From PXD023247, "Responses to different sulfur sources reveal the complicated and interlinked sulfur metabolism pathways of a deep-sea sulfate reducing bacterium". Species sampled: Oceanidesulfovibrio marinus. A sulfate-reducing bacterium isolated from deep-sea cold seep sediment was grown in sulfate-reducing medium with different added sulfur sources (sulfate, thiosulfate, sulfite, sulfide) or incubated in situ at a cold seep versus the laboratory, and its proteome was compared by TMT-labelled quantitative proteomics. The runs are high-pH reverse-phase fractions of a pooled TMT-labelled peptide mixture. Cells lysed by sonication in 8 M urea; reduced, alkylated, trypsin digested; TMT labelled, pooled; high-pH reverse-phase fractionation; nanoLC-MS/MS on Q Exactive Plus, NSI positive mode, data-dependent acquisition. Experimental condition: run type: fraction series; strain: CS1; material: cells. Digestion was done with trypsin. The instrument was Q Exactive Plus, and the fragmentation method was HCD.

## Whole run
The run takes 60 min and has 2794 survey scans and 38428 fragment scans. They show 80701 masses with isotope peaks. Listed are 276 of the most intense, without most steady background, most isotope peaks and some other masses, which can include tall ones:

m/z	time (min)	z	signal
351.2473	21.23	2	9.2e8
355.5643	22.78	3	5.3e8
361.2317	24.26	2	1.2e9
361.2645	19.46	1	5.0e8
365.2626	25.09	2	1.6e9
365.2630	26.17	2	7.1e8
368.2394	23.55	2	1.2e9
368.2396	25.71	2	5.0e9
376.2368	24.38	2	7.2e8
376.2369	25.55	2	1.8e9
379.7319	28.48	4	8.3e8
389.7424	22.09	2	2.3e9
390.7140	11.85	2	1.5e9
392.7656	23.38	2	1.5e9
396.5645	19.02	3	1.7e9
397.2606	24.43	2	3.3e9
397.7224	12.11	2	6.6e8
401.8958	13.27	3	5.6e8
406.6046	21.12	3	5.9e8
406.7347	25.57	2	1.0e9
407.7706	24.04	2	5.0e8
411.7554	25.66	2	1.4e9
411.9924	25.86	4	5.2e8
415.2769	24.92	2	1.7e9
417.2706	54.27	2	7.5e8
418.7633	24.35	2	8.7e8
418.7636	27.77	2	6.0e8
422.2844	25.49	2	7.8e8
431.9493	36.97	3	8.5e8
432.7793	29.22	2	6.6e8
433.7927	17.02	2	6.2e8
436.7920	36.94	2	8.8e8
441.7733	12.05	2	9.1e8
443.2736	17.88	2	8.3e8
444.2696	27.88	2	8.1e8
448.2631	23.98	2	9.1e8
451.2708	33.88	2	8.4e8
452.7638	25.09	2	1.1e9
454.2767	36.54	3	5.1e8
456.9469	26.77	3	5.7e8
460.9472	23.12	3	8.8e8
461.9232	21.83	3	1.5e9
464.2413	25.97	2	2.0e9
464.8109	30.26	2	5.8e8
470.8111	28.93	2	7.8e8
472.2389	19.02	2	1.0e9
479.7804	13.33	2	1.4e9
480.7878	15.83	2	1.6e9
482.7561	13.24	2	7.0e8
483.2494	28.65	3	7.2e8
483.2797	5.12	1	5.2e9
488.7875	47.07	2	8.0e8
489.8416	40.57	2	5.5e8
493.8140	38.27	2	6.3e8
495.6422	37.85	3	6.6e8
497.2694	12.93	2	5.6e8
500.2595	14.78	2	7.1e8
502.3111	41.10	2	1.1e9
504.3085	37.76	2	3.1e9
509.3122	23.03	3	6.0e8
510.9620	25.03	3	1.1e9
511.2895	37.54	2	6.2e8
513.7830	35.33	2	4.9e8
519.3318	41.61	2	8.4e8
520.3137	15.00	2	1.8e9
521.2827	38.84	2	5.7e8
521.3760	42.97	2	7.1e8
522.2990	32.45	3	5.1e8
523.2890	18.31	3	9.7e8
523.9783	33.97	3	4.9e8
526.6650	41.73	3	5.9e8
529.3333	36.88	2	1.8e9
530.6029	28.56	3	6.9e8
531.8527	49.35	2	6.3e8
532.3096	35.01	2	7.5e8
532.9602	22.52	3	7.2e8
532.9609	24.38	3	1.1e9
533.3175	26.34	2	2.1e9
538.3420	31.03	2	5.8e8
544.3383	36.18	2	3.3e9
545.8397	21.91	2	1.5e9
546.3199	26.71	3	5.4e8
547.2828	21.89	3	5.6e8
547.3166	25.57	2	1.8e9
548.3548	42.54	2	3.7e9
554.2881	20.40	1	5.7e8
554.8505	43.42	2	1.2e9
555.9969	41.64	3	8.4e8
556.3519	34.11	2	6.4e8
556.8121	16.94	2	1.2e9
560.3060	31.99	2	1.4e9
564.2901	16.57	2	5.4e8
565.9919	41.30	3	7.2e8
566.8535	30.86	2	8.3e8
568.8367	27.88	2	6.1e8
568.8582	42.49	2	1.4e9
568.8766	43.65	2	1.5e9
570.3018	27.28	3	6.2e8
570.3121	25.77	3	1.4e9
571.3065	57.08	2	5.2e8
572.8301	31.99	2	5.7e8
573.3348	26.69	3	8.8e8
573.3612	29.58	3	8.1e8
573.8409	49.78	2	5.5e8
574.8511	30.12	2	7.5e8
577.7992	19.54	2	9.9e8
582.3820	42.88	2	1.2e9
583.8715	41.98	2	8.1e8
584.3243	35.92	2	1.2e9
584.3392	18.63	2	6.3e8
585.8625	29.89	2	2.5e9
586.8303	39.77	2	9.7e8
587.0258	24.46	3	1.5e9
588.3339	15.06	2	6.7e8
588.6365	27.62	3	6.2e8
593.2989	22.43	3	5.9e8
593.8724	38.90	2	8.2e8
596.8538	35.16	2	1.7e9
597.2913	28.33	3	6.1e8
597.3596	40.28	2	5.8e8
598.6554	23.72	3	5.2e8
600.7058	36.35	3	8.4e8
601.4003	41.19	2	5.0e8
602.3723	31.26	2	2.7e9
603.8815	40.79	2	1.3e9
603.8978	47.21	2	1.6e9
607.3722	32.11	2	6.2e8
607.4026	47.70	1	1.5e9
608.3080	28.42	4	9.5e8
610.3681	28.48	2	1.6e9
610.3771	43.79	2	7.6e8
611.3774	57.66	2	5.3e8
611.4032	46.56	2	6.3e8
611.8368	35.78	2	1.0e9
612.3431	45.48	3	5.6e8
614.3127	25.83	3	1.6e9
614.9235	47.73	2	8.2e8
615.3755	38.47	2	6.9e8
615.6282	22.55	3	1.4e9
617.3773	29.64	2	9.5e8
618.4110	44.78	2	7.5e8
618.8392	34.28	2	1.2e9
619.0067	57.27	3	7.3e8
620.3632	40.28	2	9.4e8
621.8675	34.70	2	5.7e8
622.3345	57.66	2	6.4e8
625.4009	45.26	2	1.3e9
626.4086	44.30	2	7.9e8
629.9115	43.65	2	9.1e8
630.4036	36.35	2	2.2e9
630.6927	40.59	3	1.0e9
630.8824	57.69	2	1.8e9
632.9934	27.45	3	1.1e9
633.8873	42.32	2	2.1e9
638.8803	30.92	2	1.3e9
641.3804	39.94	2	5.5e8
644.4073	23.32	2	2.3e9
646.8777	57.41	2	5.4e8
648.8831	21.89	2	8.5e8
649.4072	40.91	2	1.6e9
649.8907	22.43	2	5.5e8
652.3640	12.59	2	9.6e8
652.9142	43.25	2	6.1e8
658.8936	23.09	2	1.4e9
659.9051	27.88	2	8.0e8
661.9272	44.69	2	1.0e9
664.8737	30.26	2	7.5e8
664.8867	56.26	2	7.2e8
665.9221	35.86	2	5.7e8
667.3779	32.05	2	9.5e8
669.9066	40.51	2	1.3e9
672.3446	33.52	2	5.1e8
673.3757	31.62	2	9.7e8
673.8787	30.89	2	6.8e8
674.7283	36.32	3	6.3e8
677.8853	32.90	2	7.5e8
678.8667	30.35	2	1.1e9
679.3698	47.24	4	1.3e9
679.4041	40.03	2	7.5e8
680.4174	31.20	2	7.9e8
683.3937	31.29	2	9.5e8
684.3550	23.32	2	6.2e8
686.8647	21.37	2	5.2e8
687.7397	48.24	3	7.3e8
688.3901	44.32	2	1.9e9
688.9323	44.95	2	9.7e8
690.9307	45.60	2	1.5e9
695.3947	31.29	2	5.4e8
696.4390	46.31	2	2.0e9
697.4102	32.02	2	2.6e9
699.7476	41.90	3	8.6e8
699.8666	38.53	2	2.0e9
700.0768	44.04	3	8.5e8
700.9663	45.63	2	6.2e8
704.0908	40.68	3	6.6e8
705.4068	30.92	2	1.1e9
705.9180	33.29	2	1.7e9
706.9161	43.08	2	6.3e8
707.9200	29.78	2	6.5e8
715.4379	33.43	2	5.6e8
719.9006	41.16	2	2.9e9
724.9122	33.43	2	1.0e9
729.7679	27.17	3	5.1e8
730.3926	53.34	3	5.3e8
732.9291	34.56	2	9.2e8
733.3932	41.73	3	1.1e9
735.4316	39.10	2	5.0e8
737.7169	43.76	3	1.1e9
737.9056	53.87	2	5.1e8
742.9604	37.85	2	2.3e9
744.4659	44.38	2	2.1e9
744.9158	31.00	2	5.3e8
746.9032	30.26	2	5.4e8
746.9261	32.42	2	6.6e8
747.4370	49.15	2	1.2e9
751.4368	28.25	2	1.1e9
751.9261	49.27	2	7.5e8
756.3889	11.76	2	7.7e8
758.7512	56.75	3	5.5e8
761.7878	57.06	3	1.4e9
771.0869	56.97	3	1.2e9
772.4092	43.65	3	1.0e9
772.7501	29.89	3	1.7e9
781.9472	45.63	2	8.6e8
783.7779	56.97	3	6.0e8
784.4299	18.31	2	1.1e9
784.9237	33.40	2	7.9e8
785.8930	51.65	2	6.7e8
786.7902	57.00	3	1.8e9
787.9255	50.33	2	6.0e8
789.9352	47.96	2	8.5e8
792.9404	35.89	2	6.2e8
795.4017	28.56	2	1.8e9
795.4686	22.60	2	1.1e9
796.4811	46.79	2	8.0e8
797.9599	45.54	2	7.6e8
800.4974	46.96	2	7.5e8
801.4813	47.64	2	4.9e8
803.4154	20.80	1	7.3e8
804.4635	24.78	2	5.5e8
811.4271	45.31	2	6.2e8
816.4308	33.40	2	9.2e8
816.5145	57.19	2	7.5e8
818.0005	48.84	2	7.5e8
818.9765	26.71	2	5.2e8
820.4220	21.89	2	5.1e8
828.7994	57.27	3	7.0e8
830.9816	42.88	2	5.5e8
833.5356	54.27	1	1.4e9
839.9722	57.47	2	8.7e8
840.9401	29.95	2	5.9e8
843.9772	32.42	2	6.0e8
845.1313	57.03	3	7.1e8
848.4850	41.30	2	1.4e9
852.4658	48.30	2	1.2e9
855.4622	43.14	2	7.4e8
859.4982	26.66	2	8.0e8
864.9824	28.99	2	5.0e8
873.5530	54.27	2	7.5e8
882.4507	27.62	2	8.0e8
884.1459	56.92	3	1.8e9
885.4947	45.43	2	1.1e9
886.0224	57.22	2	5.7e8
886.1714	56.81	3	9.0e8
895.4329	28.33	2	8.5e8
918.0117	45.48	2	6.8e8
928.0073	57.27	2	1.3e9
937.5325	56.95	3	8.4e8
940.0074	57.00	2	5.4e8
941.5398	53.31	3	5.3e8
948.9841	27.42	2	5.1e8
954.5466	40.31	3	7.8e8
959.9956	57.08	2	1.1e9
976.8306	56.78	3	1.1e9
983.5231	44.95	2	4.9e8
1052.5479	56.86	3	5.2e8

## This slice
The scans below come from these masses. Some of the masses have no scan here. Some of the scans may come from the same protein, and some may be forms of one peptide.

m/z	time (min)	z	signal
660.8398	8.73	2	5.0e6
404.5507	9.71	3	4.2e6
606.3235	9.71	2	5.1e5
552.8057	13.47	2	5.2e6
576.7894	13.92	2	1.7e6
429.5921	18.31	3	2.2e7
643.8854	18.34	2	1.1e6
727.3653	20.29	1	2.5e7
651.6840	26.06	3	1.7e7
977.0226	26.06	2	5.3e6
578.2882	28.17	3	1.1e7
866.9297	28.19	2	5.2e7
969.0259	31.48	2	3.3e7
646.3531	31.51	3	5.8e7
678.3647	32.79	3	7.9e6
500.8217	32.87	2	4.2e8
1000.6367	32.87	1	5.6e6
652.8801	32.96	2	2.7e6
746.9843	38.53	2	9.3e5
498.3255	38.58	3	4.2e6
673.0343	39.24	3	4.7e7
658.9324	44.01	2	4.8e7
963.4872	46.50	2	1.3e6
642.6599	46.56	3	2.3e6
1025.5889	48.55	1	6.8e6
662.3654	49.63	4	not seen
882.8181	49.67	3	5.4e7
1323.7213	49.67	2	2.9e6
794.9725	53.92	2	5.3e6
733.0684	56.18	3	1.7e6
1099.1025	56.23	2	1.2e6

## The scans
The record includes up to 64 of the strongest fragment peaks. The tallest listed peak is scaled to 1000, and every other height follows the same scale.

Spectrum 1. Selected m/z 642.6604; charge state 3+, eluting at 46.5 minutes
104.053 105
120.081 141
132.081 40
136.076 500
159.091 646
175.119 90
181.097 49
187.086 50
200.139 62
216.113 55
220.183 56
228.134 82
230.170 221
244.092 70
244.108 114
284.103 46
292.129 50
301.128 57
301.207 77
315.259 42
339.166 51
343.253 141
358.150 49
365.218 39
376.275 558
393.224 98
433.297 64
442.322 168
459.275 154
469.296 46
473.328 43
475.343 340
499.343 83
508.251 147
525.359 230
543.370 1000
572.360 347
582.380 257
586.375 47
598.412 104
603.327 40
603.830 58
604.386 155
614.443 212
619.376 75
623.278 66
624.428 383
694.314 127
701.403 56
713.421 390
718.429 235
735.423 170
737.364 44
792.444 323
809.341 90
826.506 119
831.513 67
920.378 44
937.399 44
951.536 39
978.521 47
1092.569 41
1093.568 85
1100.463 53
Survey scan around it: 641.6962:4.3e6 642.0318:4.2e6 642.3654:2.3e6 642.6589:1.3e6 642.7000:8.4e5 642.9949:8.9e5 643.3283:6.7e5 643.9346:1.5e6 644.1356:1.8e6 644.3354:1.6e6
Possible identities:
  [TMT6plex]-APALMIYQDAN[Deamidated]DAFR - 0.99
Labelled peaks: immonium Y = 136.08, b5 = 713.42, b4 = 582.38, cleaved tag = 230.17, y4 = 508.25, immonium F = 120.08, y6 = 694.31, b6 = 826.51, immonium M = 104.05, y3 = 393.22, y1 = 175.12, y7 = 809.34, b1 = 301.21, y5 = 623.28, y9 = 1100.46, b3 = 469.30, y8-NH3 = 920.38, y8 = 937.40

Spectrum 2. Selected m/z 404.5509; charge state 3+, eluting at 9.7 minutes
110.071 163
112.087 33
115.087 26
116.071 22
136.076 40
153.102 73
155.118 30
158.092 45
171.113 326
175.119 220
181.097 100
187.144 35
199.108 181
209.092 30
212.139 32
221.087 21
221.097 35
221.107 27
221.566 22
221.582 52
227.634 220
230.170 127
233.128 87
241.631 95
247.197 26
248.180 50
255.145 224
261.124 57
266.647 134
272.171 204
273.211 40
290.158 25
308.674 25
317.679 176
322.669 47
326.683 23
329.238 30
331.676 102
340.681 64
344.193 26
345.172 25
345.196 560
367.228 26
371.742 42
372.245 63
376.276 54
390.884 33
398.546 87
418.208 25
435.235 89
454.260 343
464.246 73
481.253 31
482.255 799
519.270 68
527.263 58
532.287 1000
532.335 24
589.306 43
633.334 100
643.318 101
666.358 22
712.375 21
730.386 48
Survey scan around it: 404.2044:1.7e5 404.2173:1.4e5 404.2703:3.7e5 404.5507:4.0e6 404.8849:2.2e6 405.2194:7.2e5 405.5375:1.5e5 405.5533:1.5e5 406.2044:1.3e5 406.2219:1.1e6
Possible identities:
  [TMT6plex]-DHPTPYPR - 0.99
Labelled peaks: y4 = 532.29, b2 = 482.26, b1 = 345.20, a2 = 454.26, internal-PT-CO = 171.11, y2-NH3 = 255.15, y1 = 175.12, y2 = 272.17, internal-PT = 199.11, immonium H = 110.07, y4²⁺ = 266.65, cleaved tag = 230.17, b4-H2O²⁺ = 331.68, internal-PT-H2O = 181.10, y5 = 633.33, b2²⁺ = 241.63, y3 = 435.24, precursor-H2O³⁺ = 398.55, internal-PY-CO = 233.13, b2-H2O = 464.25, b7²⁺ = 519.27, b4²⁺ = 340.68, internal-PY = 261.12, y6 = 730.39, y1-NH3 = 158.09, immonium Y = 136.08, immonium R-NH3 = 112.09, b3²⁺ = 290.16, y3-NH3 = 418.21, y6-H2O = 712.38

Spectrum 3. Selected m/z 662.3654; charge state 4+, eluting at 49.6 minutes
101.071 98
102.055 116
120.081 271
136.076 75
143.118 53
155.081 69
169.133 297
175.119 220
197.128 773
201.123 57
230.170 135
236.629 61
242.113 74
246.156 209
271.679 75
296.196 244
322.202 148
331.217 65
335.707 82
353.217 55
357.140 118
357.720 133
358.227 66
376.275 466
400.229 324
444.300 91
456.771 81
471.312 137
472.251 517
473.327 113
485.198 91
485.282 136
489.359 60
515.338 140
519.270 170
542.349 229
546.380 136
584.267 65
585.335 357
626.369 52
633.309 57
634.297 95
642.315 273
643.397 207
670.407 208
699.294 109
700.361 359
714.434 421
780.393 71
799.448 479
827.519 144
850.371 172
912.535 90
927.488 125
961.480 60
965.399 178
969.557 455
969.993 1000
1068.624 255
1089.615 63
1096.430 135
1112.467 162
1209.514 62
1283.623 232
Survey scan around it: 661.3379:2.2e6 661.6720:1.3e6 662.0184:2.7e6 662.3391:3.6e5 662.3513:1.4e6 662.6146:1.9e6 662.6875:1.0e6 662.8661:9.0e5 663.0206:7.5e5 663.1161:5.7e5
Possible identities:
  [TMT6plex]-QLAQELGVPVVPGSN[Deamidated]GAVDIPEAR - 0.95
Labelled peaks: y4 = 472.25, b5 = 799.45, b7 = 969.56, y6 = 700.36, y5 = 585.34, y13²⁺ = 642.32, b8 = 1068.62, internal-VPV = 296.20, y13 = 1283.62, b3 = 542.35, y1 = 175.12, y2 = 246.16, b4 = 670.41, b2 = 471.31, cleaved tag = 230.17, y9 = 927.49, internal-PGSN[Deamidated] = 357.14, immonium E = 102.06, immonium Q = 101.07, internal-PGSN[Deamidated]GA = 485.20, b6 = 912.54, internal-PGS = 242.11, b1 = 358.23, y4²⁺ = 236.63, y13-H2O²⁺ = 633.31, internal-GVPV = 353.22

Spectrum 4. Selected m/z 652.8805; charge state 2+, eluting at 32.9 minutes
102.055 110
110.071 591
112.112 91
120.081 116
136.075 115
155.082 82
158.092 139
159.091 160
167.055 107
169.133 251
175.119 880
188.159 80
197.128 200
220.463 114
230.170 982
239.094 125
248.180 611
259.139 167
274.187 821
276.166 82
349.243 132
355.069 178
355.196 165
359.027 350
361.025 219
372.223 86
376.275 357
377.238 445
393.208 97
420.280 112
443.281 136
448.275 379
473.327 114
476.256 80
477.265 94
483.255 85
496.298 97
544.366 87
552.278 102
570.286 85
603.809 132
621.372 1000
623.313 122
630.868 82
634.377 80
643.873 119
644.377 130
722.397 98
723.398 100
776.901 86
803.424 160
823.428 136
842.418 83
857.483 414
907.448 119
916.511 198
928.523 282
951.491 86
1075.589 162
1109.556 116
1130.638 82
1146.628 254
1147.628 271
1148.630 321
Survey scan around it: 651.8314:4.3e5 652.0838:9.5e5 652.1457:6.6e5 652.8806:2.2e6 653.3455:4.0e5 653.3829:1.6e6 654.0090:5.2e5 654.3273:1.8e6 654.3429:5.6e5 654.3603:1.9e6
Possible identities:
  [TMT6plex]-FAPNSGLITR - 0.99
Labelled peaks: cleaved tag = 230.17, y1 = 175.12, b1 = 377.24, y8 = 857.48, b2 = 448.28, y9 = 928.52, b7 = 916.51, y2-NH3 = 259.14, b6 = 803.42, y1-NH3 = 158.09, a1 = 349.24, precursor-H2O²⁺ isotope = 644.38, precursor-H2O²⁺ = 643.87, immonium F = 120.08, a2 = 420.28, y3-NH3 = 372.22, y2 = 276.17, b9 = 1130.64

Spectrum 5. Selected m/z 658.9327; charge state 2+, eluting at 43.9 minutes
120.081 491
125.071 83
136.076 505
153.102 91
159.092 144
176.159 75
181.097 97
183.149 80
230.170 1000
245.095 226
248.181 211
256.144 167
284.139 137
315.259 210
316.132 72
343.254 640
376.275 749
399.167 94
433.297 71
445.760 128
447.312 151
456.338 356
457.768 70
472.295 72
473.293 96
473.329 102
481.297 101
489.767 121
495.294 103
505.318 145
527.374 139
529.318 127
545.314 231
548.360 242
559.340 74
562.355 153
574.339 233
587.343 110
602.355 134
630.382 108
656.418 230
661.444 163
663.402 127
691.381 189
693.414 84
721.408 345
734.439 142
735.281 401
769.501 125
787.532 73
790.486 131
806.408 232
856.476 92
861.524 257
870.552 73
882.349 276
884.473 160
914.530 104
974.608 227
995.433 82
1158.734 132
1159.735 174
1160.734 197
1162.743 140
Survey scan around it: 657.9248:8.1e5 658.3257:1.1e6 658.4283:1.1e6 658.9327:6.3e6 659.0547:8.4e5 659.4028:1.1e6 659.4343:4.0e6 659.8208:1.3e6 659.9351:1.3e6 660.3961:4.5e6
Possible identities:
  [TMT6plex]-LIAEITAK[TMT6plex] - 0.99
Labelled peaks: cleaved tag = 230.17, y1 = 376.28, b1 = 343.25, b2 = 456.34, y6 = 861.52, y3 = 548.36, b4 = 656.42, y7 = 974.61, a1 = 315.26, y4 = 661.44, y2 = 447.31, b3 = 527.37, y5 = 790.49, b5 = 769.50, b6 = 870.55

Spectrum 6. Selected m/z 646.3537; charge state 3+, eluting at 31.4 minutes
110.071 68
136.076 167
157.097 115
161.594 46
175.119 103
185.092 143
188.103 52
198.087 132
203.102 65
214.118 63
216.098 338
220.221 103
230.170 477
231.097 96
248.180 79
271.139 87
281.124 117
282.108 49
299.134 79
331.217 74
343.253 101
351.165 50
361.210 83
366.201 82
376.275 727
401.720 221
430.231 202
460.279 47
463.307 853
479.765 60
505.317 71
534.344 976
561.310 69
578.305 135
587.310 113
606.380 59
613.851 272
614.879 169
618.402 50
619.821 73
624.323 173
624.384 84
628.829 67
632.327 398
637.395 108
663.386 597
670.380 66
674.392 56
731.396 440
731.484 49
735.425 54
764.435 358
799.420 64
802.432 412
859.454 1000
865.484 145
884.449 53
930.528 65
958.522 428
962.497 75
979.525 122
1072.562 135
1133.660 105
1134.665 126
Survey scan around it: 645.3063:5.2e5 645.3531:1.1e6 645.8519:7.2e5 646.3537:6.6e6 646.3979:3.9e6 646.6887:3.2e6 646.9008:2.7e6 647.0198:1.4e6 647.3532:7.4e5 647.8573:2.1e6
Possible identities:
  [TMT6plex]-MVGDVAGVNTTEASK[TMT6plex] - 0.99
Labelled peaks: b7 = 859.45, y3 = 534.34, y2 = 463.31, y1 = 376.28, y4 = 663.39, cleaved tag = 230.17, b5 = 731.40, b8 = 958.52, b6 = 802.43, b4 = 632.33, y5 = 764.44, internal-NT = 216.10, y6 = 865.48, internal-TT-H2O = 185.09, b9 = 1072.56, internal-NT-H2O = 198.09, y7 = 979.53, internal-VG = 157.10, internal-TE = 231.10, internal-GVN = 271.14, b1 = 361.21, y7-NH3 = 962.50, internal-TT = 203.10, a8 = 930.53, internal-VN = 214.12, internal-NT-CO = 188.10, b2 = 460.28

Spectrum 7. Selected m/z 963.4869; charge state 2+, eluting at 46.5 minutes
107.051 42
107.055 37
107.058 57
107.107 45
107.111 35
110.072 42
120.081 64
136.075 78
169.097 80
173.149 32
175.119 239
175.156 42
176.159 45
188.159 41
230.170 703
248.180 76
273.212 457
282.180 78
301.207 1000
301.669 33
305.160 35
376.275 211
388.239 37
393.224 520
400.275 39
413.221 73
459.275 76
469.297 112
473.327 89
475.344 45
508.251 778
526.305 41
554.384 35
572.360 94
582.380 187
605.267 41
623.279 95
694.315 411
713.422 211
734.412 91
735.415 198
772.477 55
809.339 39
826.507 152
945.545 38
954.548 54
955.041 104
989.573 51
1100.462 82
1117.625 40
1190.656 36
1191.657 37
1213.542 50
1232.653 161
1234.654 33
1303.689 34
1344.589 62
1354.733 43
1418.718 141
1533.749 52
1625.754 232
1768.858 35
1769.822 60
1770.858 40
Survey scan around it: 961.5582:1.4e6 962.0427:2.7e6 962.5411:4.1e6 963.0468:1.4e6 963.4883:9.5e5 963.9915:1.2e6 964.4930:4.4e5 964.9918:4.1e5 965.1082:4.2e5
The same neutral mass as scan 1, at another charge and at about the same time. Shared peaks include scan 1's b6, y1, y3, y4, y5, y6, y7 and y9.
Possible identities:
  [TMT6plex]-APALMIYQDAN[Deamidated]DAFR - 0.99
Labelled peaks: b1 = 301.21, y4 = 508.25, cleaved tag = 230.17, y3 = 393.22, a1 = 273.21, y6 = 694.32, y1 = 175.12, y14 = 1625.75, b5 = 713.42, b4 = 582.38, b9 = 1232.65, b6 = 826.51, b11 = 1418.72, b3 = 469.30, y5 = 623.28, y9 = 1100.46, internal-PA = 169.10, internal-PAL = 282.18, immonium Y = 136.08, internal-PALM = 413.22, immonium F = 120.08, y11 = 1344.59, b12 = 1533.75, b7 = 989.57, y10 = 1213.54, internal-PALMI = 526.31, y5-H2O = 605.27, b8 = 1117.63, y7 = 809.34, y2-NH3 = 305.16, a4 = 554.38, b10 = 1303.69

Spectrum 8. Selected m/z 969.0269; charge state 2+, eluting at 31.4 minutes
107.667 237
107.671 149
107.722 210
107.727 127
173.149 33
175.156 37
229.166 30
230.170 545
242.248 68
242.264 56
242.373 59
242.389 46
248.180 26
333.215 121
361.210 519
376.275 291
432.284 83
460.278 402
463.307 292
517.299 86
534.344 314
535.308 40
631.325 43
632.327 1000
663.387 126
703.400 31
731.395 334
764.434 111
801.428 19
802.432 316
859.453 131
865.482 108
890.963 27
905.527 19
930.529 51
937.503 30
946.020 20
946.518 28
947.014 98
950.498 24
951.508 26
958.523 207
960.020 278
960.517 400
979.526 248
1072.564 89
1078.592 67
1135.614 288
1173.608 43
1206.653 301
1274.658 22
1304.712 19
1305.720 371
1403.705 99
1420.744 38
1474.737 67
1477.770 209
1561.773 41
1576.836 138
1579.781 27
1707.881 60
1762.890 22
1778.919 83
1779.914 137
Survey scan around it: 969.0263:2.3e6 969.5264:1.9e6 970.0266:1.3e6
The same neutral mass as scan 6, at another charge and at about the same time. The peaks in common include that scan's b9, y1, y2, y3, y4, y5, y6 and y7.
Possible identities:
  [TMT6plex]-MVGDVAGVNTTEASK[TMT6plex] - 0.99
Labelled peaks: b4 = 632.33, cleaved tag = 230.17, b1 = 361.21, b2 = 460.28, precursor-NH3²⁺ = 960.52, y11 = 1305.72, b5 = 731.40, b6 = 802.43, y3 = 534.34, y10 = 1206.65, y2 = 463.31, y1 = 376.28, y9 = 1135.61, precursor-H2O²⁺ = 960.02, y7 = 979.53, y13 = 1477.77, b8 = 958.52, y14 = 1576.84, b7 = 859.45, y4 = 663.39, a1 = 333.22, y5 = 764.43, y6 = 865.48, b12 = 1403.71, b9 = 1072.56, b3 = 517.30, a2 = 432.28, y8 = 1078.59, b13 = 1474.74, a8 = 930.53, b10 = 1173.61, b14 = 1561.77, y12 = 1420.74, a5 = 703.40, b11 = 1274.66

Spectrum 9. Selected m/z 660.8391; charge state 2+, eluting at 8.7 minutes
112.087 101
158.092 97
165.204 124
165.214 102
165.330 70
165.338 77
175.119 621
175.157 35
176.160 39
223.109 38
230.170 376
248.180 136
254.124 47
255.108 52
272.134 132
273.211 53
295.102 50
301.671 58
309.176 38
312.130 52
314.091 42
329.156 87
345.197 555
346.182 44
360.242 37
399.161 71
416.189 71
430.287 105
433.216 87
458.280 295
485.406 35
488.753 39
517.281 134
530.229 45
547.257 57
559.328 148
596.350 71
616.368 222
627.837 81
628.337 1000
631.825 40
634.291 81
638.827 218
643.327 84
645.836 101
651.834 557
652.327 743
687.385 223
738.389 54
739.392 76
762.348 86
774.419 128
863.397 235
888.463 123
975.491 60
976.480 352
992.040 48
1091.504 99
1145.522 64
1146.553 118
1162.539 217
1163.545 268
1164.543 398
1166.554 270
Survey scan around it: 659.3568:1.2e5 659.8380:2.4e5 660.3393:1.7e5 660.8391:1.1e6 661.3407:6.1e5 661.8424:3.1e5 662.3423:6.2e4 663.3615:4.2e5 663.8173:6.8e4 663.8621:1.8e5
Possible identities:
  [TMT6plex]-DITQSNSGNR - 0.99
Labelled peaks: precursor-NH3²⁺ = 652.33, y1 = 175.12, precursor-H2O²⁺ = 651.83, b1 = 345.20, cleaved tag = 230.17, y9 = 976.48, b2 = 458.28, y8 = 863.40, b4 = 687.39, b3 = 559.33, y2-NH3 = 272.13, b5 = 774.42, b6 = 888.46, b9 = 1146.55, a2 = 430.29, immonium R-NH3 = 112.09, y1-NH3 = 158.09, y3-NH3 = 329.16, y4 = 433.22, y7 = 762.35, y6 = 634.29, y4-NH3 = 416.19, b7 = 975.49, y5 = 547.26, y5-NH3 = 530.23, y3 = 346.18

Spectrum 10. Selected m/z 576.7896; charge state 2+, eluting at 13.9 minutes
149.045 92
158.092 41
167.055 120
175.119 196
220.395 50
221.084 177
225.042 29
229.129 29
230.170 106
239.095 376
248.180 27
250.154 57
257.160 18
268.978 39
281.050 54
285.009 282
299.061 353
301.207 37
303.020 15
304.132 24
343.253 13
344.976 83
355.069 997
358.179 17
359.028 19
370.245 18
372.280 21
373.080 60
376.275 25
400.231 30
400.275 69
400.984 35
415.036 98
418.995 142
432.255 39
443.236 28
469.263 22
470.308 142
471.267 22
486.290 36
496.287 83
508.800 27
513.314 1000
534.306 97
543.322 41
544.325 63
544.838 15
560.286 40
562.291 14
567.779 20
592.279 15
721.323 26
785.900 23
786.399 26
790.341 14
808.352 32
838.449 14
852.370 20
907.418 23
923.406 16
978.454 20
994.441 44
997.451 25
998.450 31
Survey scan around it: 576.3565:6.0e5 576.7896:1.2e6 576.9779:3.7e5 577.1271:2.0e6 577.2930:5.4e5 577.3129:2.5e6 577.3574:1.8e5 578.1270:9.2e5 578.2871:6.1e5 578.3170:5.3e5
Possible identities:
  [TMT6plex]-AMC[Carbamidomethyl]ESVAR - 0.85
  none of these - 0.15
Labelled peaks: y1 = 175.12, cleaved tag = 230.17, y1-NH3 = 158.09, b1 = 301.21, b5 = 808.35, y2-NH3 = 229.13, b4 = 721.32, b6 = 907.42, y7 = 852.37, b7 = 978.45, precursor-H2O²⁺ = 567.78, b3 = 592.28, b5-H2O = 790.34

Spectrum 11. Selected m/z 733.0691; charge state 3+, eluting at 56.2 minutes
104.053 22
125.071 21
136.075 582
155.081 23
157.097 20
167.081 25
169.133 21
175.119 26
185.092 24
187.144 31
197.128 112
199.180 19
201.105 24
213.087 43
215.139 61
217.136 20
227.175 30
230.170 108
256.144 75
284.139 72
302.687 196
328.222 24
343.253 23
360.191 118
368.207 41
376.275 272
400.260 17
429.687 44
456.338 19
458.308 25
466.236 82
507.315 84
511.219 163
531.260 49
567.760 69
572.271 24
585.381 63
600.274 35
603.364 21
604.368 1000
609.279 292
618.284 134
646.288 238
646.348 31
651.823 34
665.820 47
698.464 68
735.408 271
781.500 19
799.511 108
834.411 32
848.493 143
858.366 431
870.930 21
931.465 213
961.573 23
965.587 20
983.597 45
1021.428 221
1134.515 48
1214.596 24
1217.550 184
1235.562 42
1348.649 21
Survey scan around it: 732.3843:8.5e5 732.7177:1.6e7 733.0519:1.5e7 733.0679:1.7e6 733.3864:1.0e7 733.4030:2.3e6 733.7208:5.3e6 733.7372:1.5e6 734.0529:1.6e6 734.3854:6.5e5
Possible identities:
  [TMT6plex]-LIEITPSPWPGMTQELR - 0.90
Labelled peaks: y8 = 931.47, cleaved tag = 230.17, b5 = 799.51, y8²⁺ = 466.24, b4 = 698.46, b3 = 585.38, b7 = 983.60, y7 = 834.41, y5 = 646.35, y1 = 175.12, y10 = 1214.60, b1 = 343.25, immonium M = 104.05, b7-H2O = 965.59, b5-H2O = 781.50, b2 = 456.34
Probable co-eluting peptide: [TMT6plex]-GEDDPDYLTIIMPMK[TMT6plex]/3 at m/z 732.72, with y1 = 376.28, y2 = 507.32, b3 = 531.26, y3 = 604.37, b4 = 646.29, y4 = 735.41, y5 = 848.49, b6 = 858.37, y6 = 961.57, b7 = 1021.43, b8 = 1134.52, b9 = 1235.56, b10 = 1348.65

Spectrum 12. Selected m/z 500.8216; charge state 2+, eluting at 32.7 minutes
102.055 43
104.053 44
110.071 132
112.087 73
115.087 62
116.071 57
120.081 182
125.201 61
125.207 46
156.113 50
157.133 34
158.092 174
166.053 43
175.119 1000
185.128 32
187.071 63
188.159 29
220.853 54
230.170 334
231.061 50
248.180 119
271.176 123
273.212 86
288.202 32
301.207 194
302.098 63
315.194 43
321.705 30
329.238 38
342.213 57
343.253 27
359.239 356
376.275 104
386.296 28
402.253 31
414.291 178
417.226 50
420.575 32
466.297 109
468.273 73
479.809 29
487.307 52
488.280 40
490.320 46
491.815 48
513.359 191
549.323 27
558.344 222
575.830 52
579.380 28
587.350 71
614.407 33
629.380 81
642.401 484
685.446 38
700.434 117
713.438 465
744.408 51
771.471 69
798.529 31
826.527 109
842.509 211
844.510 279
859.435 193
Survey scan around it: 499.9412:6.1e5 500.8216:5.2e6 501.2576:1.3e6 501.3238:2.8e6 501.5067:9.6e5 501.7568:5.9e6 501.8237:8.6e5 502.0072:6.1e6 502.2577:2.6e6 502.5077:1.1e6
Possible identities:
  [TMT6plex]-ALVEALR - 0.99
Labelled peaks: y1 = 175.12, b4 = 642.40, b5 = 713.44, y3 = 359.24, cleaved tag = 230.17, b1 = 301.21, b3 = 513.36, b2 = 414.29, y1-NH3 = 158.09, y2-NH3 = 271.18, y6 = 700.43, b6 = 826.53, a1 = 273.21, immonium R-NH3 = 112.09, y5 = 587.35, y3-NH3 = 342.21, precursor-H2O²⁺ = 491.82, immonium E = 102.06, y4 = 488.28, a5 = 685.45, internal-AL-CO = 157.13, a4 = 614.41, internal-AL = 185.13, y2 = 288.20, a6 = 798.53, a2 = 386.30

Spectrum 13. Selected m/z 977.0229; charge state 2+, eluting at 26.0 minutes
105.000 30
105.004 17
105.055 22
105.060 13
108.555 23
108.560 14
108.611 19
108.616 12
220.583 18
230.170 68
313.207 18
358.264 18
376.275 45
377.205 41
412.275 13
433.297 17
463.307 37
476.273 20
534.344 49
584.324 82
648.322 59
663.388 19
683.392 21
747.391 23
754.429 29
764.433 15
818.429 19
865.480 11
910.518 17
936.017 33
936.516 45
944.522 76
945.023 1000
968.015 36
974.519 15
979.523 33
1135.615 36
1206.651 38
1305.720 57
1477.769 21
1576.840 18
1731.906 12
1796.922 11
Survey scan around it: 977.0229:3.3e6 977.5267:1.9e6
Compared with scan 6, the neutral mass is about 15.99 Da heavier. Shared peaks include that scan's y1, y2, y3, y4, y5, y6 and y7. Moved by the same mass: scan 6's b1 to 377.21, b2 to 476.27, b4 to 648.32, b5 to 747.39, b6 to 818.43.
Possible identities:
  [TMT6plex]-M[Oxidation]VGDVAGVNTTEASK[TMT6plex] - 0.99
Labelled peaks: precursor-CH4SO²⁺ = 945.02, b4-CH4SO = 584.32, cleaved tag = 230.17, b4 = 648.32, y11 = 1305.72, y3 = 534.34, y1 = 376.28, b1 = 377.21, y10 = 1206.65, y2 = 463.31, y9 = 1135.62, precursor-H2O²⁺ = 968.02, y7 = 979.52, b6-CH4SO = 754.43, b5 = 747.39, y13 = 1477.77, b5-CH4SO = 683.39, b2 = 476.27, b6 = 818.43, y4 = 663.39, y14 = 1576.84, y1-H2O = 358.26, b8-CH4SO = 910.52, b8 = 974.52, y5 = 764.43, b2-CH4SO = 412.28, y6 = 865.48

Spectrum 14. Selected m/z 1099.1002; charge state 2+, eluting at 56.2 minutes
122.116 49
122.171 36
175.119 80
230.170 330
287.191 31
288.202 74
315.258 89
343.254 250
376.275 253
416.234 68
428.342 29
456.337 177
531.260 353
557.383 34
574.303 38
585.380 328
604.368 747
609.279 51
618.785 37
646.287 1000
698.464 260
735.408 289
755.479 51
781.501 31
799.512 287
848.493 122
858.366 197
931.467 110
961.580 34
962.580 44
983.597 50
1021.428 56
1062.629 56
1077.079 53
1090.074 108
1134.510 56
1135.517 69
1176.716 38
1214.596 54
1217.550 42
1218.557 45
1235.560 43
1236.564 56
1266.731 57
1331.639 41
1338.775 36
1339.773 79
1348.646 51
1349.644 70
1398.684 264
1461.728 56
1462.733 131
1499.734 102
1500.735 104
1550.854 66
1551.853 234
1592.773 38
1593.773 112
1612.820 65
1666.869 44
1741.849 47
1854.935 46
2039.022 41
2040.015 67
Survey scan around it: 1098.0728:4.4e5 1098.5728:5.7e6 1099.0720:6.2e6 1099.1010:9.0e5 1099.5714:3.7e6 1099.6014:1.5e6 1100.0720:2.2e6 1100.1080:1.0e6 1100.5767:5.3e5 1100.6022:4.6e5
Same neutral mass as scan 11, in a different charge state and at about the same time. The peaks in common include scan 11's b2, b3, b4, b5, b7, y1, y8 and y10.
Possible identities:
  [TMT6plex]-LIEITPSPWPGMTQELR - 0.99
Labelled peaks: cleaved tag = 230.17, b3 = 585.38, b5 = 799.51, y12 = 1398.68, b4 = 698.46, b1 = 343.25, b12 = 1551.85, b2 = 456.34, y8 = 931.47, y13 isotope = 1500.74, y13 = 1499.73, a1 = 315.26, y1 = 175.12, y2 = 288.20, y14 = 1612.82, b9 = 1266.73, b8-H2O = 1062.63, y10 = 1214.60, b7 = 983.60, y15 = 1741.85, y16 = 1854.94, a3 = 557.38, b5-H2O = 781.50, a2 = 428.34
Probable co-eluting peptide: [TMT6plex]-GEDDPDYLTIIMPMK[TMT6plex]/2 at m/z 1098.57, with y1 = 376.28, b2 = 416.23, b3 = 531.26, y3 = 604.37, b4 = 646.29, y4 = 735.41, y5 = 848.49, b6 = 858.37, y6 = 961.58, b7 = 1021.43, b8 = 1134.51, b9 = 1235.56, y9 = 1338.78, b10 = 1348.65, b11 = 1461.73, y11 = 1550.85, b12 = 1592.77

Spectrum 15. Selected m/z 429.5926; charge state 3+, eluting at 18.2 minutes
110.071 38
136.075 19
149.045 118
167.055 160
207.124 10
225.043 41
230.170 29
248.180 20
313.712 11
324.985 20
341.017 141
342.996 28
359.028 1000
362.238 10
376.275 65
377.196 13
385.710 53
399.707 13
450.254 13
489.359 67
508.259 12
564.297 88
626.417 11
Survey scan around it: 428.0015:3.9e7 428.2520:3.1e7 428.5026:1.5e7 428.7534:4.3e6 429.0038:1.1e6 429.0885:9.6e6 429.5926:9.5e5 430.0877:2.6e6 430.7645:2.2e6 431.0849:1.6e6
Possible identities:
  [TMT6plex]-GYNPHIK[TMT6plex] - 0.99
Labelled peaks: b3 = 564.30, y2 = 489.36, y1 = 376.28, immonium H = 110.07, cleaved tag = 230.17, immonium Y = 136.08, b2 = 450.25, b5²⁺ = 399.71, y3²⁺ = 313.71, y3 = 626.42, y4²⁺ = 362.24

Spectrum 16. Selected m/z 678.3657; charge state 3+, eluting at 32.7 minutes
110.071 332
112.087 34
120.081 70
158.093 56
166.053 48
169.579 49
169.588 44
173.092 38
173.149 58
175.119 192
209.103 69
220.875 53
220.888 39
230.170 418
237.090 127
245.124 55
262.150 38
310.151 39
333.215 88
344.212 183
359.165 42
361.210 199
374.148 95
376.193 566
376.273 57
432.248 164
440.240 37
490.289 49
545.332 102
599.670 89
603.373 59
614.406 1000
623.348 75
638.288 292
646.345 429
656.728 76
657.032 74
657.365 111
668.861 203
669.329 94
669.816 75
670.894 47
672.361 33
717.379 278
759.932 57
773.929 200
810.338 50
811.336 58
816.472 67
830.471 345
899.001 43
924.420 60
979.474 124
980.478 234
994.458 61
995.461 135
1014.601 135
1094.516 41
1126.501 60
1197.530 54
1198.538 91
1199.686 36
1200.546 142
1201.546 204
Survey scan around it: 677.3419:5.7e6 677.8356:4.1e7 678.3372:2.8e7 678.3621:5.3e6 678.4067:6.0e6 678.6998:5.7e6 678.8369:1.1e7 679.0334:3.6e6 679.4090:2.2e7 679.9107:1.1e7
Possible identities:
  [TMT6plex]-FNEEETK[TMT6plex]PLLHAM[Oxidation] - 0.98
Labelled peaks: cleaved tag = 230.17, b10²⁺ = 830.47, immonium H = 110.07, b7²⁺ = 668.86, b9²⁺ = 773.93, y2 = 237.09, precursor-CH4SO³⁺ isotope = 657.37, y3 = 374.15, precursor-CH4SO³⁺ = 657.03, immonium F = 120.08, y1 = 166.05, b11²⁺ = 899.00, y3-CH4SO = 310.15, y2-CH4SO = 173.09, precursor-H2O³⁺ = 672.36

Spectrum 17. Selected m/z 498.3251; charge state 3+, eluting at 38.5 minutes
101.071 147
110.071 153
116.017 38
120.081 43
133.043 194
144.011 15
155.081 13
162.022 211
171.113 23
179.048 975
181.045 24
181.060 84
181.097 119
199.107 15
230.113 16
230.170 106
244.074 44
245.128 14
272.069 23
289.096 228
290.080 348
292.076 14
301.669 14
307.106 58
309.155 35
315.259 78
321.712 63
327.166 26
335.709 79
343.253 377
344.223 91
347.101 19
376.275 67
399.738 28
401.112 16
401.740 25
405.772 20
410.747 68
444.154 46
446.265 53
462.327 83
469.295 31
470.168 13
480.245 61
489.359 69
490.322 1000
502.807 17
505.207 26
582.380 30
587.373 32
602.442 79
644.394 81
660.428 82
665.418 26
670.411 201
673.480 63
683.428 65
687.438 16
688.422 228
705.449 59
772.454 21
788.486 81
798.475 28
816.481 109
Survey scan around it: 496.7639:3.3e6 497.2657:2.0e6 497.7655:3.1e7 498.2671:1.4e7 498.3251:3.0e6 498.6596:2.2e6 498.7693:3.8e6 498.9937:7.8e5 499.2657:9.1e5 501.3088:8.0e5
Possible identities:
  [TMT6plex]-PAAITHALLK[TMT6plex] - 0.90
Labelled peaks: immonium H = 110.07, cleaved tag = 230.17, y3 = 602.44, y2 = 489.36, b6²⁺ = 410.75, y1 = 376.28, b5 = 683.43, y4 = 673.48, b7²⁺ = 446.27, b3 = 469.30, b4 = 582.38, b5-H2O = 665.42, b6-H2O²⁺ = 401.74, y5²⁺ = 405.77, b8²⁺ = 502.81

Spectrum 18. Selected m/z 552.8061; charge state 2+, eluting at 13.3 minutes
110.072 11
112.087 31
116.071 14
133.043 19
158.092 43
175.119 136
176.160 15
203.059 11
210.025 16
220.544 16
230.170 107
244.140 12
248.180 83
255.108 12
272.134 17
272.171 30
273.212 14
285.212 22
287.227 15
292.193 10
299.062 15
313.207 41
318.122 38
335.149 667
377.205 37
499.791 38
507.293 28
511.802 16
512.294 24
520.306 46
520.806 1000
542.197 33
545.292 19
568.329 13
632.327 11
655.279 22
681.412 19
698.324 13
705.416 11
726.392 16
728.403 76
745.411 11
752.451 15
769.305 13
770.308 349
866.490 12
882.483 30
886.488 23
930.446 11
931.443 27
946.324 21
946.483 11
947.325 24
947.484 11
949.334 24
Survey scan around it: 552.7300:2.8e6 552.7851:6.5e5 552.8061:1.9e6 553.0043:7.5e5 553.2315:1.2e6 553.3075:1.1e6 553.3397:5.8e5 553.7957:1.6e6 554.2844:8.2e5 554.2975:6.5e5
Possible identities:
  [TMT6plex]-M[Oxidation]PSALANR - 0.65
  none of these - 0.35
Labelled peaks: precursor-CH4SO²⁺ = 520.81, y1 = 175.12, cleaved tag = 230.17, y7 = 728.40, y1-NH3 = 158.09, b1 = 377.21, immonium R-NH3 = 112.09, b5-CH4SO = 681.41, y2-NH3 = 272.13, b6-CH4SO = 752.45, b4-CH4SO = 568.33, b7-CH4SO = 866.49, b4 = 632.33, b5 = 745.41

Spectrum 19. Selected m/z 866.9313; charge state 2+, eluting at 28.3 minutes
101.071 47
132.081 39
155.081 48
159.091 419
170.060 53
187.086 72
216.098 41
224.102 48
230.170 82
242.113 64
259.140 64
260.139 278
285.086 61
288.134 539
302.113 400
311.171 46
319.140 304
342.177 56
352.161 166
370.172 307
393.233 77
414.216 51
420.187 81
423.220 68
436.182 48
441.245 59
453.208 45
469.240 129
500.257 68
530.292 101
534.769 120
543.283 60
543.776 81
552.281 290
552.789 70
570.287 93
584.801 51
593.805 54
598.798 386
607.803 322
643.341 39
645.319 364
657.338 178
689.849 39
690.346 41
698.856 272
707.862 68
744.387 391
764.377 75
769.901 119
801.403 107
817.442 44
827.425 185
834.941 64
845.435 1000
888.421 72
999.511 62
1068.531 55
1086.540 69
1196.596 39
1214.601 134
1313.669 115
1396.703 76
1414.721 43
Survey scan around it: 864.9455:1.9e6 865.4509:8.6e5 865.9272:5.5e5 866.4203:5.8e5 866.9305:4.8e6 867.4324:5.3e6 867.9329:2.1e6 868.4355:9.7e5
Possible identities:
  [TMT6plex]-YHDVTPGSQVTWN - 0.99
Labelled peaks: b5 = 845.44, internal-TW = 288.13, immonium W = 159.09, y2-NH3 = 302.11, b4 = 744.39, b9-H2O²⁺ = 598.80, b3 = 645.32, b9²⁺ = 607.80, internal-PGSQ = 370.17, y2 = 319.14, internal-TW-CO = 260.14, b11-H2O²⁺ = 698.86, b5-H2O = 827.43, b10²⁺ = 657.34, internal-HDV = 352.16, b9 = 1214.60, internal-PGSQV = 469.24, b8-H2O²⁺ = 534.77, b10 = 1313.67, b2 = 530.29, internal-PGSQVT = 570.29, cleaved tag = 230.17, b8²⁺ = 543.78, y3 = 420.19, b1 = 393.23, b11-H2O = 1396.70, y8 = 888.42, b8 = 1086.54, b11²⁺ = 707.86, b7²⁺ = 500.26, internal-PGS = 242.11, b7 = 999.51, b8-H2O = 1068.53, internal-PG = 155.08, internal-PGS-H2O = 224.10, immonium Q = 101.07, internal-HDVT = 453.21, a5 = 817.44, b11 = 1414.72, internal-SQ = 216.10, b9-H2O = 1196.60

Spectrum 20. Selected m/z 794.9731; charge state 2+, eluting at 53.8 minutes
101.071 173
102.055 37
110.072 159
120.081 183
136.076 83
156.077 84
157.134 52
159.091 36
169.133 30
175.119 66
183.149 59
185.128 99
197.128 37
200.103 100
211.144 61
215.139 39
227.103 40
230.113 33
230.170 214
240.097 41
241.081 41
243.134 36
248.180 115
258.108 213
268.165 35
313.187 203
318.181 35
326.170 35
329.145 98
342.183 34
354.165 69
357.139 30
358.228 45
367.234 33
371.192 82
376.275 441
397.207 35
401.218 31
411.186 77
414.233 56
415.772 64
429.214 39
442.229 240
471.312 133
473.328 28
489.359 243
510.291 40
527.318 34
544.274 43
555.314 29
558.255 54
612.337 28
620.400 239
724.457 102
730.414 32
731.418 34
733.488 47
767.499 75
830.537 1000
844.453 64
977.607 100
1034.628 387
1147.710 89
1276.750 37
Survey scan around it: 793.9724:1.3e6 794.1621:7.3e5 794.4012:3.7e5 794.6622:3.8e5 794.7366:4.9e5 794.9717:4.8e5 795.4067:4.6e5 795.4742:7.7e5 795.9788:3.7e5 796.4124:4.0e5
Possible identities:
  LAQEIGFPIMLK[TMT6plex] - 0.99
Labelled peaks: y5 = 830.54, y1 = 376.28, y7 = 1034.63, y2 = 489.36, b4 = 442.23, y3 = 620.40, cleaved tag = 230.17, internal-QE = 258.11, b3 = 313.19, immonium F = 120.08, immonium Q = 101.07, y6 = 977.61, internal-AQ = 200.10, b2 = 185.13, internal-AQE = 329.15, y8 = 1147.71, internal-QEI = 371.19, internal-PI = 211.14, internal-PI-CO = 183.15, a4 = 414.23, a2 = 157.13, y4 = 733.49, internal-QE-H2O = 240.10, internal-EI-CO = 215.14, immonium E = 102.06, y9 = 1276.75, internal-EI = 243.13, internal-IGF = 318.18, internal-PIM = 342.18, a5 = 527.32, internal-QE-CO = 230.11, b5 = 555.31, b6 = 612.34

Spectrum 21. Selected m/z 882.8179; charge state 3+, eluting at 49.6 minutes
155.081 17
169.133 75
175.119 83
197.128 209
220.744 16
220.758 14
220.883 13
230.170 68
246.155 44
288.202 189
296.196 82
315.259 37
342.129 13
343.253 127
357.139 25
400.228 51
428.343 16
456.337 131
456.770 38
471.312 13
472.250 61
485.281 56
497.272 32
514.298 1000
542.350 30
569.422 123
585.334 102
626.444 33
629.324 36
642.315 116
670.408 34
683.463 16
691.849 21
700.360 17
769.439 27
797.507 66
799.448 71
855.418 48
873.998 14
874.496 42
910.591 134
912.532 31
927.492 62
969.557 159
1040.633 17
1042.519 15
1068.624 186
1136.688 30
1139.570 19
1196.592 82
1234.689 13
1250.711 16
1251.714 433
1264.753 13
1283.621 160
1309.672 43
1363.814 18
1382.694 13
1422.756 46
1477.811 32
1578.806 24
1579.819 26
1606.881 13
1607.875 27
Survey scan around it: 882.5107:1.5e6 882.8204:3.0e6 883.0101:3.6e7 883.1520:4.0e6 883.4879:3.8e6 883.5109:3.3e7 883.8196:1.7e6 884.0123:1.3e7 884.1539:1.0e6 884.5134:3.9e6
Same neutral mass as scan 3, at another charge and at about the same time. The peaks in common include that scan's y1, y2, y4, y5, y6, y9, y13 and y13²⁺.
Possible identities:
  [TMT6plex]-QLAQELGVPVVPGSN[Deamidated]GAVDIPEAR - 0.95
Labelled peaks: b8 = 1068.62, y13 = 1283.62, b7 = 969.56, y13²⁺ = 642.32, y5 = 585.33, y1 = 175.12, internal-VPV = 296.20, b5 = 799.45, cleaved tag = 230.17, y9 = 927.49, y4 = 472.25, y2 = 246.16, b4 = 670.41, b6 = 912.53, b3 = 542.35, y16 isotope = 1579.82, internal-PGSN[Deamidated] = 357.14, y16 = 1578.81, y14²⁺ = 691.85, b11 = 1363.81, a8 = 1040.63, y6 = 700.36, y10 = 1042.52, b2 = 471.31, b10 = 1264.75, y14 = 1382.69

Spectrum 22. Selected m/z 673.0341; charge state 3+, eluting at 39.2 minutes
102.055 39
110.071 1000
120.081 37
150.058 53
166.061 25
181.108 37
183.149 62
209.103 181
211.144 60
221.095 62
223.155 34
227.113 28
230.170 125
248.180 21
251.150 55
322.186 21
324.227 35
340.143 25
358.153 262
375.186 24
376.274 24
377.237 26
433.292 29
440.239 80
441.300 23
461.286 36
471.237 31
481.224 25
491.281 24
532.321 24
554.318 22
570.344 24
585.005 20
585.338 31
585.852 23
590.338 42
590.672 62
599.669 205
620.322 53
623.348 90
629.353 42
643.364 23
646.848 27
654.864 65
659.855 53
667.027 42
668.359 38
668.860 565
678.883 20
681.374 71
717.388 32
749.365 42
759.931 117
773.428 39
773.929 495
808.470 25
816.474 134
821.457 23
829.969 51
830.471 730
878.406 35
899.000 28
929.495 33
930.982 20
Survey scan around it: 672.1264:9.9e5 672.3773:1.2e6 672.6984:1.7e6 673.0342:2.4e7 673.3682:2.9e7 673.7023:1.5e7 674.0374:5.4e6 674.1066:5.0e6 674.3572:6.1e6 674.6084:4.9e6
Compared with scan 16, this peptide measures about 15.99 Da lighter. The peaks in common include scan 16's b7²⁺, b9²⁺, b10²⁺ and b11²⁺. Moved by the same mass: scan 16's y1 to 150.06, y2 to 221.10, y3 to 358.15.
Possible identities:
  [TMT6plex]-FNEEETK[TMT6plex]PLLHAM - 0.99
Labelled peaks: immonium H = 110.07, b10²⁺ = 830.47, b7²⁺ = 668.86, b9²⁺ = 773.93, y3 = 358.15, internal-HA = 209.10, cleaved tag = 230.17, y6 = 681.37, y2 = 221.10, internal-PL-CO = 183.15, internal-PL = 211.14, internal-LH = 251.15, b7-H2O²⁺ = 659.86, y1 = 150.06, b3 = 620.32, precursor-H2O³⁺ = 667.03, b4 = 749.37, immonium E = 102.06, internal-HA-CO = 181.11, immonium F = 120.08, internal-PLLH = 461.29, internal-PLL = 324.23, b5 = 878.41, internal-LH-CO = 223.16, b8²⁺ = 717.39, y4 = 471.24, b11²⁺ = 899.00, b1 = 377.24, y3-H2O = 340.14, y8²⁺ = 570.34, b2 = 491.28, internal-PLLHA = 532.32, b10-H2O²⁺ = 821.46, internal-LHA = 322.19

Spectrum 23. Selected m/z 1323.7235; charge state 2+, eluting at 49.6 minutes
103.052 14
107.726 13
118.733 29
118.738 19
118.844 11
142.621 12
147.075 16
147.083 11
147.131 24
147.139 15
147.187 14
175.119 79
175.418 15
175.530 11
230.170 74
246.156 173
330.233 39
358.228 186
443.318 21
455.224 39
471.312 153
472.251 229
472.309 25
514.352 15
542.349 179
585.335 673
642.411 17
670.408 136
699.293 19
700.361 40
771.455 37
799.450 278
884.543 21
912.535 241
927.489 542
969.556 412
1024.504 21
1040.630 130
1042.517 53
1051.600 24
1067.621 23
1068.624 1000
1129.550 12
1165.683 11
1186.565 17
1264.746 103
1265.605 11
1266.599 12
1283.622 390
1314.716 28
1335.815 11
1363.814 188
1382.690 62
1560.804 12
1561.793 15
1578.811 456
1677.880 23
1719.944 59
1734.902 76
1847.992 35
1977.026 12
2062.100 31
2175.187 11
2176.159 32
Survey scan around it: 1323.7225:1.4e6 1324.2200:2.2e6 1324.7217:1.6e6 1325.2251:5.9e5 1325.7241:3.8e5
The same neutral mass as scan 3, in a different charge state and at about the same time. The peaks in common include that scan's b8, y1, y2, y4, y5, y6, y9 and y13.
Possible identities:
  [TMT6plex]-QLAQELGVPVVPGSN[Deamidated]GAVDIPEAR - 0.99
Labelled peaks: b8 = 1068.62, y5 = 585.34, y9 = 927.49, y16 = 1578.81, b7 = 969.56, y13 = 1283.62, b5 = 799.45, b6 = 912.54, y4 = 472.25, b11 = 1363.81, b1 = 358.23, b3 = 542.35, y2 = 246.16, b2 = 471.31, b4 = 670.41, a8 = 1040.63, b10 = 1264.75, y1 = 175.12, y18 = 1734.90, cleaved tag = 230.17, y14 = 1382.69, b15 = 1719.94, y10 = 1042.52, y6 = 700.36, a1 = 330.23, y4-NH3 = 455.22, a5 = 771.46, b17 = 1847.99, b19 = 2062.10, precursor-H2O²⁺ = 1314.72, b8-NH3 = 1051.60, y17 = 1677.88, y10-H2O = 1024.50, a6 = 884.54, a2 = 443.32, a4 = 642.41, y12 = 1186.57, a3 = 514.35, y16-NH3 = 1561.79, y11 = 1129.55, y16-H2O = 1560.80, y20 = 1977.03, y13-NH3 = 1266.60, b20 = 2175.19, y13-H2O = 1265.61, b9 = 1165.68, a11 = 1335.82

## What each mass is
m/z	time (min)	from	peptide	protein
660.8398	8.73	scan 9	[TMT6plex]-DITQSNSGNR	pyruvate carboxylase (A0ABX6NCB6)
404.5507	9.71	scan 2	[TMT6plex]-DHPTPYPR	pyruvate carboxylase (A0ABX6NCB6)
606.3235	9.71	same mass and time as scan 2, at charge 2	[TMT6plex]-DHPTPYPR	pyruvate carboxylase (A0ABX6NCB6)
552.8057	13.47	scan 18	[TMT6plex]-M[Oxidation]PSALANR (uncertain)	MoxR family ATPase (A0ABX6NEF7), if the peptide is right
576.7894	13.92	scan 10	[TMT6plex]-AMC[Carbamidomethyl]ESVAR	MoxR family ATPase (A0ABX6NEF7)
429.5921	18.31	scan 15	[TMT6plex]-GYNPHIK[TMT6plex]	pyruvate carboxylase (A0ABX6NCB6)
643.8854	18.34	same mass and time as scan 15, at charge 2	[TMT6plex]-GYNPHIK[TMT6plex]	pyruvate carboxylase (A0ABX6NCB6)
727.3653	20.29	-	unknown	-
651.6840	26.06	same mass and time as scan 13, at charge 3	[TMT6plex]-M[Oxidation]VGDVAGVNTTEASK[TMT6plex]	pyruvate carboxylase (A0ABX6NCB6)
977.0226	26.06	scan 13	[TMT6plex]-M[Oxidation]VGDVAGVNTTEASK[TMT6plex]	pyruvate carboxylase (A0ABX6NCB6)
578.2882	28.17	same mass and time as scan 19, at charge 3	[TMT6plex]-YHDVTPGSQVTWN	pyruvate carboxylase (A0ABX6NCB6)
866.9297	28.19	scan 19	[TMT6plex]-YHDVTPGSQVTWN	pyruvate carboxylase (A0ABX6NCB6)
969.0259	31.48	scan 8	[TMT6plex]-MVGDVAGVNTTEASK[TMT6plex]	pyruvate carboxylase (A0ABX6NCB6)
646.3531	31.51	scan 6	[TMT6plex]-MVGDVAGVNTTEASK[TMT6plex]	pyruvate carboxylase (A0ABX6NCB6)
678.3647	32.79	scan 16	[TMT6plex]-FNEEETK[TMT6plex]PLLHAM[Oxidation]	pyruvate carboxylase (A0ABX6NCB6)
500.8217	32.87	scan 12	[TMT6plex]-ALVEALR	pyruvate carboxylase (A0ABX6NCB6)
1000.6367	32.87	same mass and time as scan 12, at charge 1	[TMT6plex]-ALVEALR	pyruvate carboxylase (A0ABX6NCB6)
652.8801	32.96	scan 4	[TMT6plex]-FAPNSGLITR	pyruvate carboxylase (A0ABX6NCB6)
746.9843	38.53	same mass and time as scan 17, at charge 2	[TMT6plex]-PAAITHALLK[TMT6plex]	MoxR family ATPase (A0ABX6NEF7)
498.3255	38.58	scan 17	[TMT6plex]-PAAITHALLK[TMT6plex]	MoxR family ATPase (A0ABX6NEF7)
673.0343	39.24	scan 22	[TMT6plex]-FNEEETK[TMT6plex]PLLHAM	pyruvate carboxylase (A0ABX6NCB6)
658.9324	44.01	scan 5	[TMT6plex]-LIAEITAK[TMT6plex]	pyruvate carboxylase (A0ABX6NCB6)
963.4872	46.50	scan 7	[TMT6plex]-APALMIYQDAN[Deamidated]DAFR	pyruvate carboxylase (A0ABX6NCB6)
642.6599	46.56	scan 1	[TMT6plex]-APALMIYQDAN[Deamidated]DAFR	pyruvate carboxylase (A0ABX6NCB6)
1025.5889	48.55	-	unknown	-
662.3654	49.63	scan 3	[TMT6plex]-QLAQELGVPVVPGSN[Deamidated]GAVDIPEAR	pyruvate carboxylase (A0ABX6NCB6)
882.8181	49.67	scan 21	[TMT6plex]-QLAQELGVPVVPGSN[Deamidated]GAVDIPEAR	pyruvate carboxylase (A0ABX6NCB6)
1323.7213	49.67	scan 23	[TMT6plex]-QLAQELGVPVVPGSN[Deamidated]GAVDIPEAR	pyruvate carboxylase (A0ABX6NCB6)
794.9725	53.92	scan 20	LAQEIGFPIMLK[TMT6plex]	pyruvate carboxylase (A0ABX6NCB6)
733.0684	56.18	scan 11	[TMT6plex]-LIEITPSPWPGMTQELR	pyruvate carboxylase (A0ABX6NCB6)
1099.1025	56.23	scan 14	[TMT6plex]-LIEITPSPWPGMTQELR	pyruvate carboxylase (A0ABX6NCB6)

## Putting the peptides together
- Scans 1, 2, 3, 4, 5, 6, 7, 8, 9, 11, 12, 13, 14, 15, 16, 19, 20, 21, 22 and 23: 13 peptides of pyruvate carboxylase (E8L03_04525, A0ABX6NCB6). These scans cover residues 133-156, 158-169, 249-265, 336-348, 361-370, 476-490, 516-523, 548-557, 701-715, 735-741, 884-896 and 938-952 of its 1234 residues.
- Scans 10 and 17: 2 peptides of MoxR family ATPase (E8L03_08680, A0ABX6NEF7). These scans cover residues 212-221 and 266-273 of its 328 residues. Scan 18 may belong here too.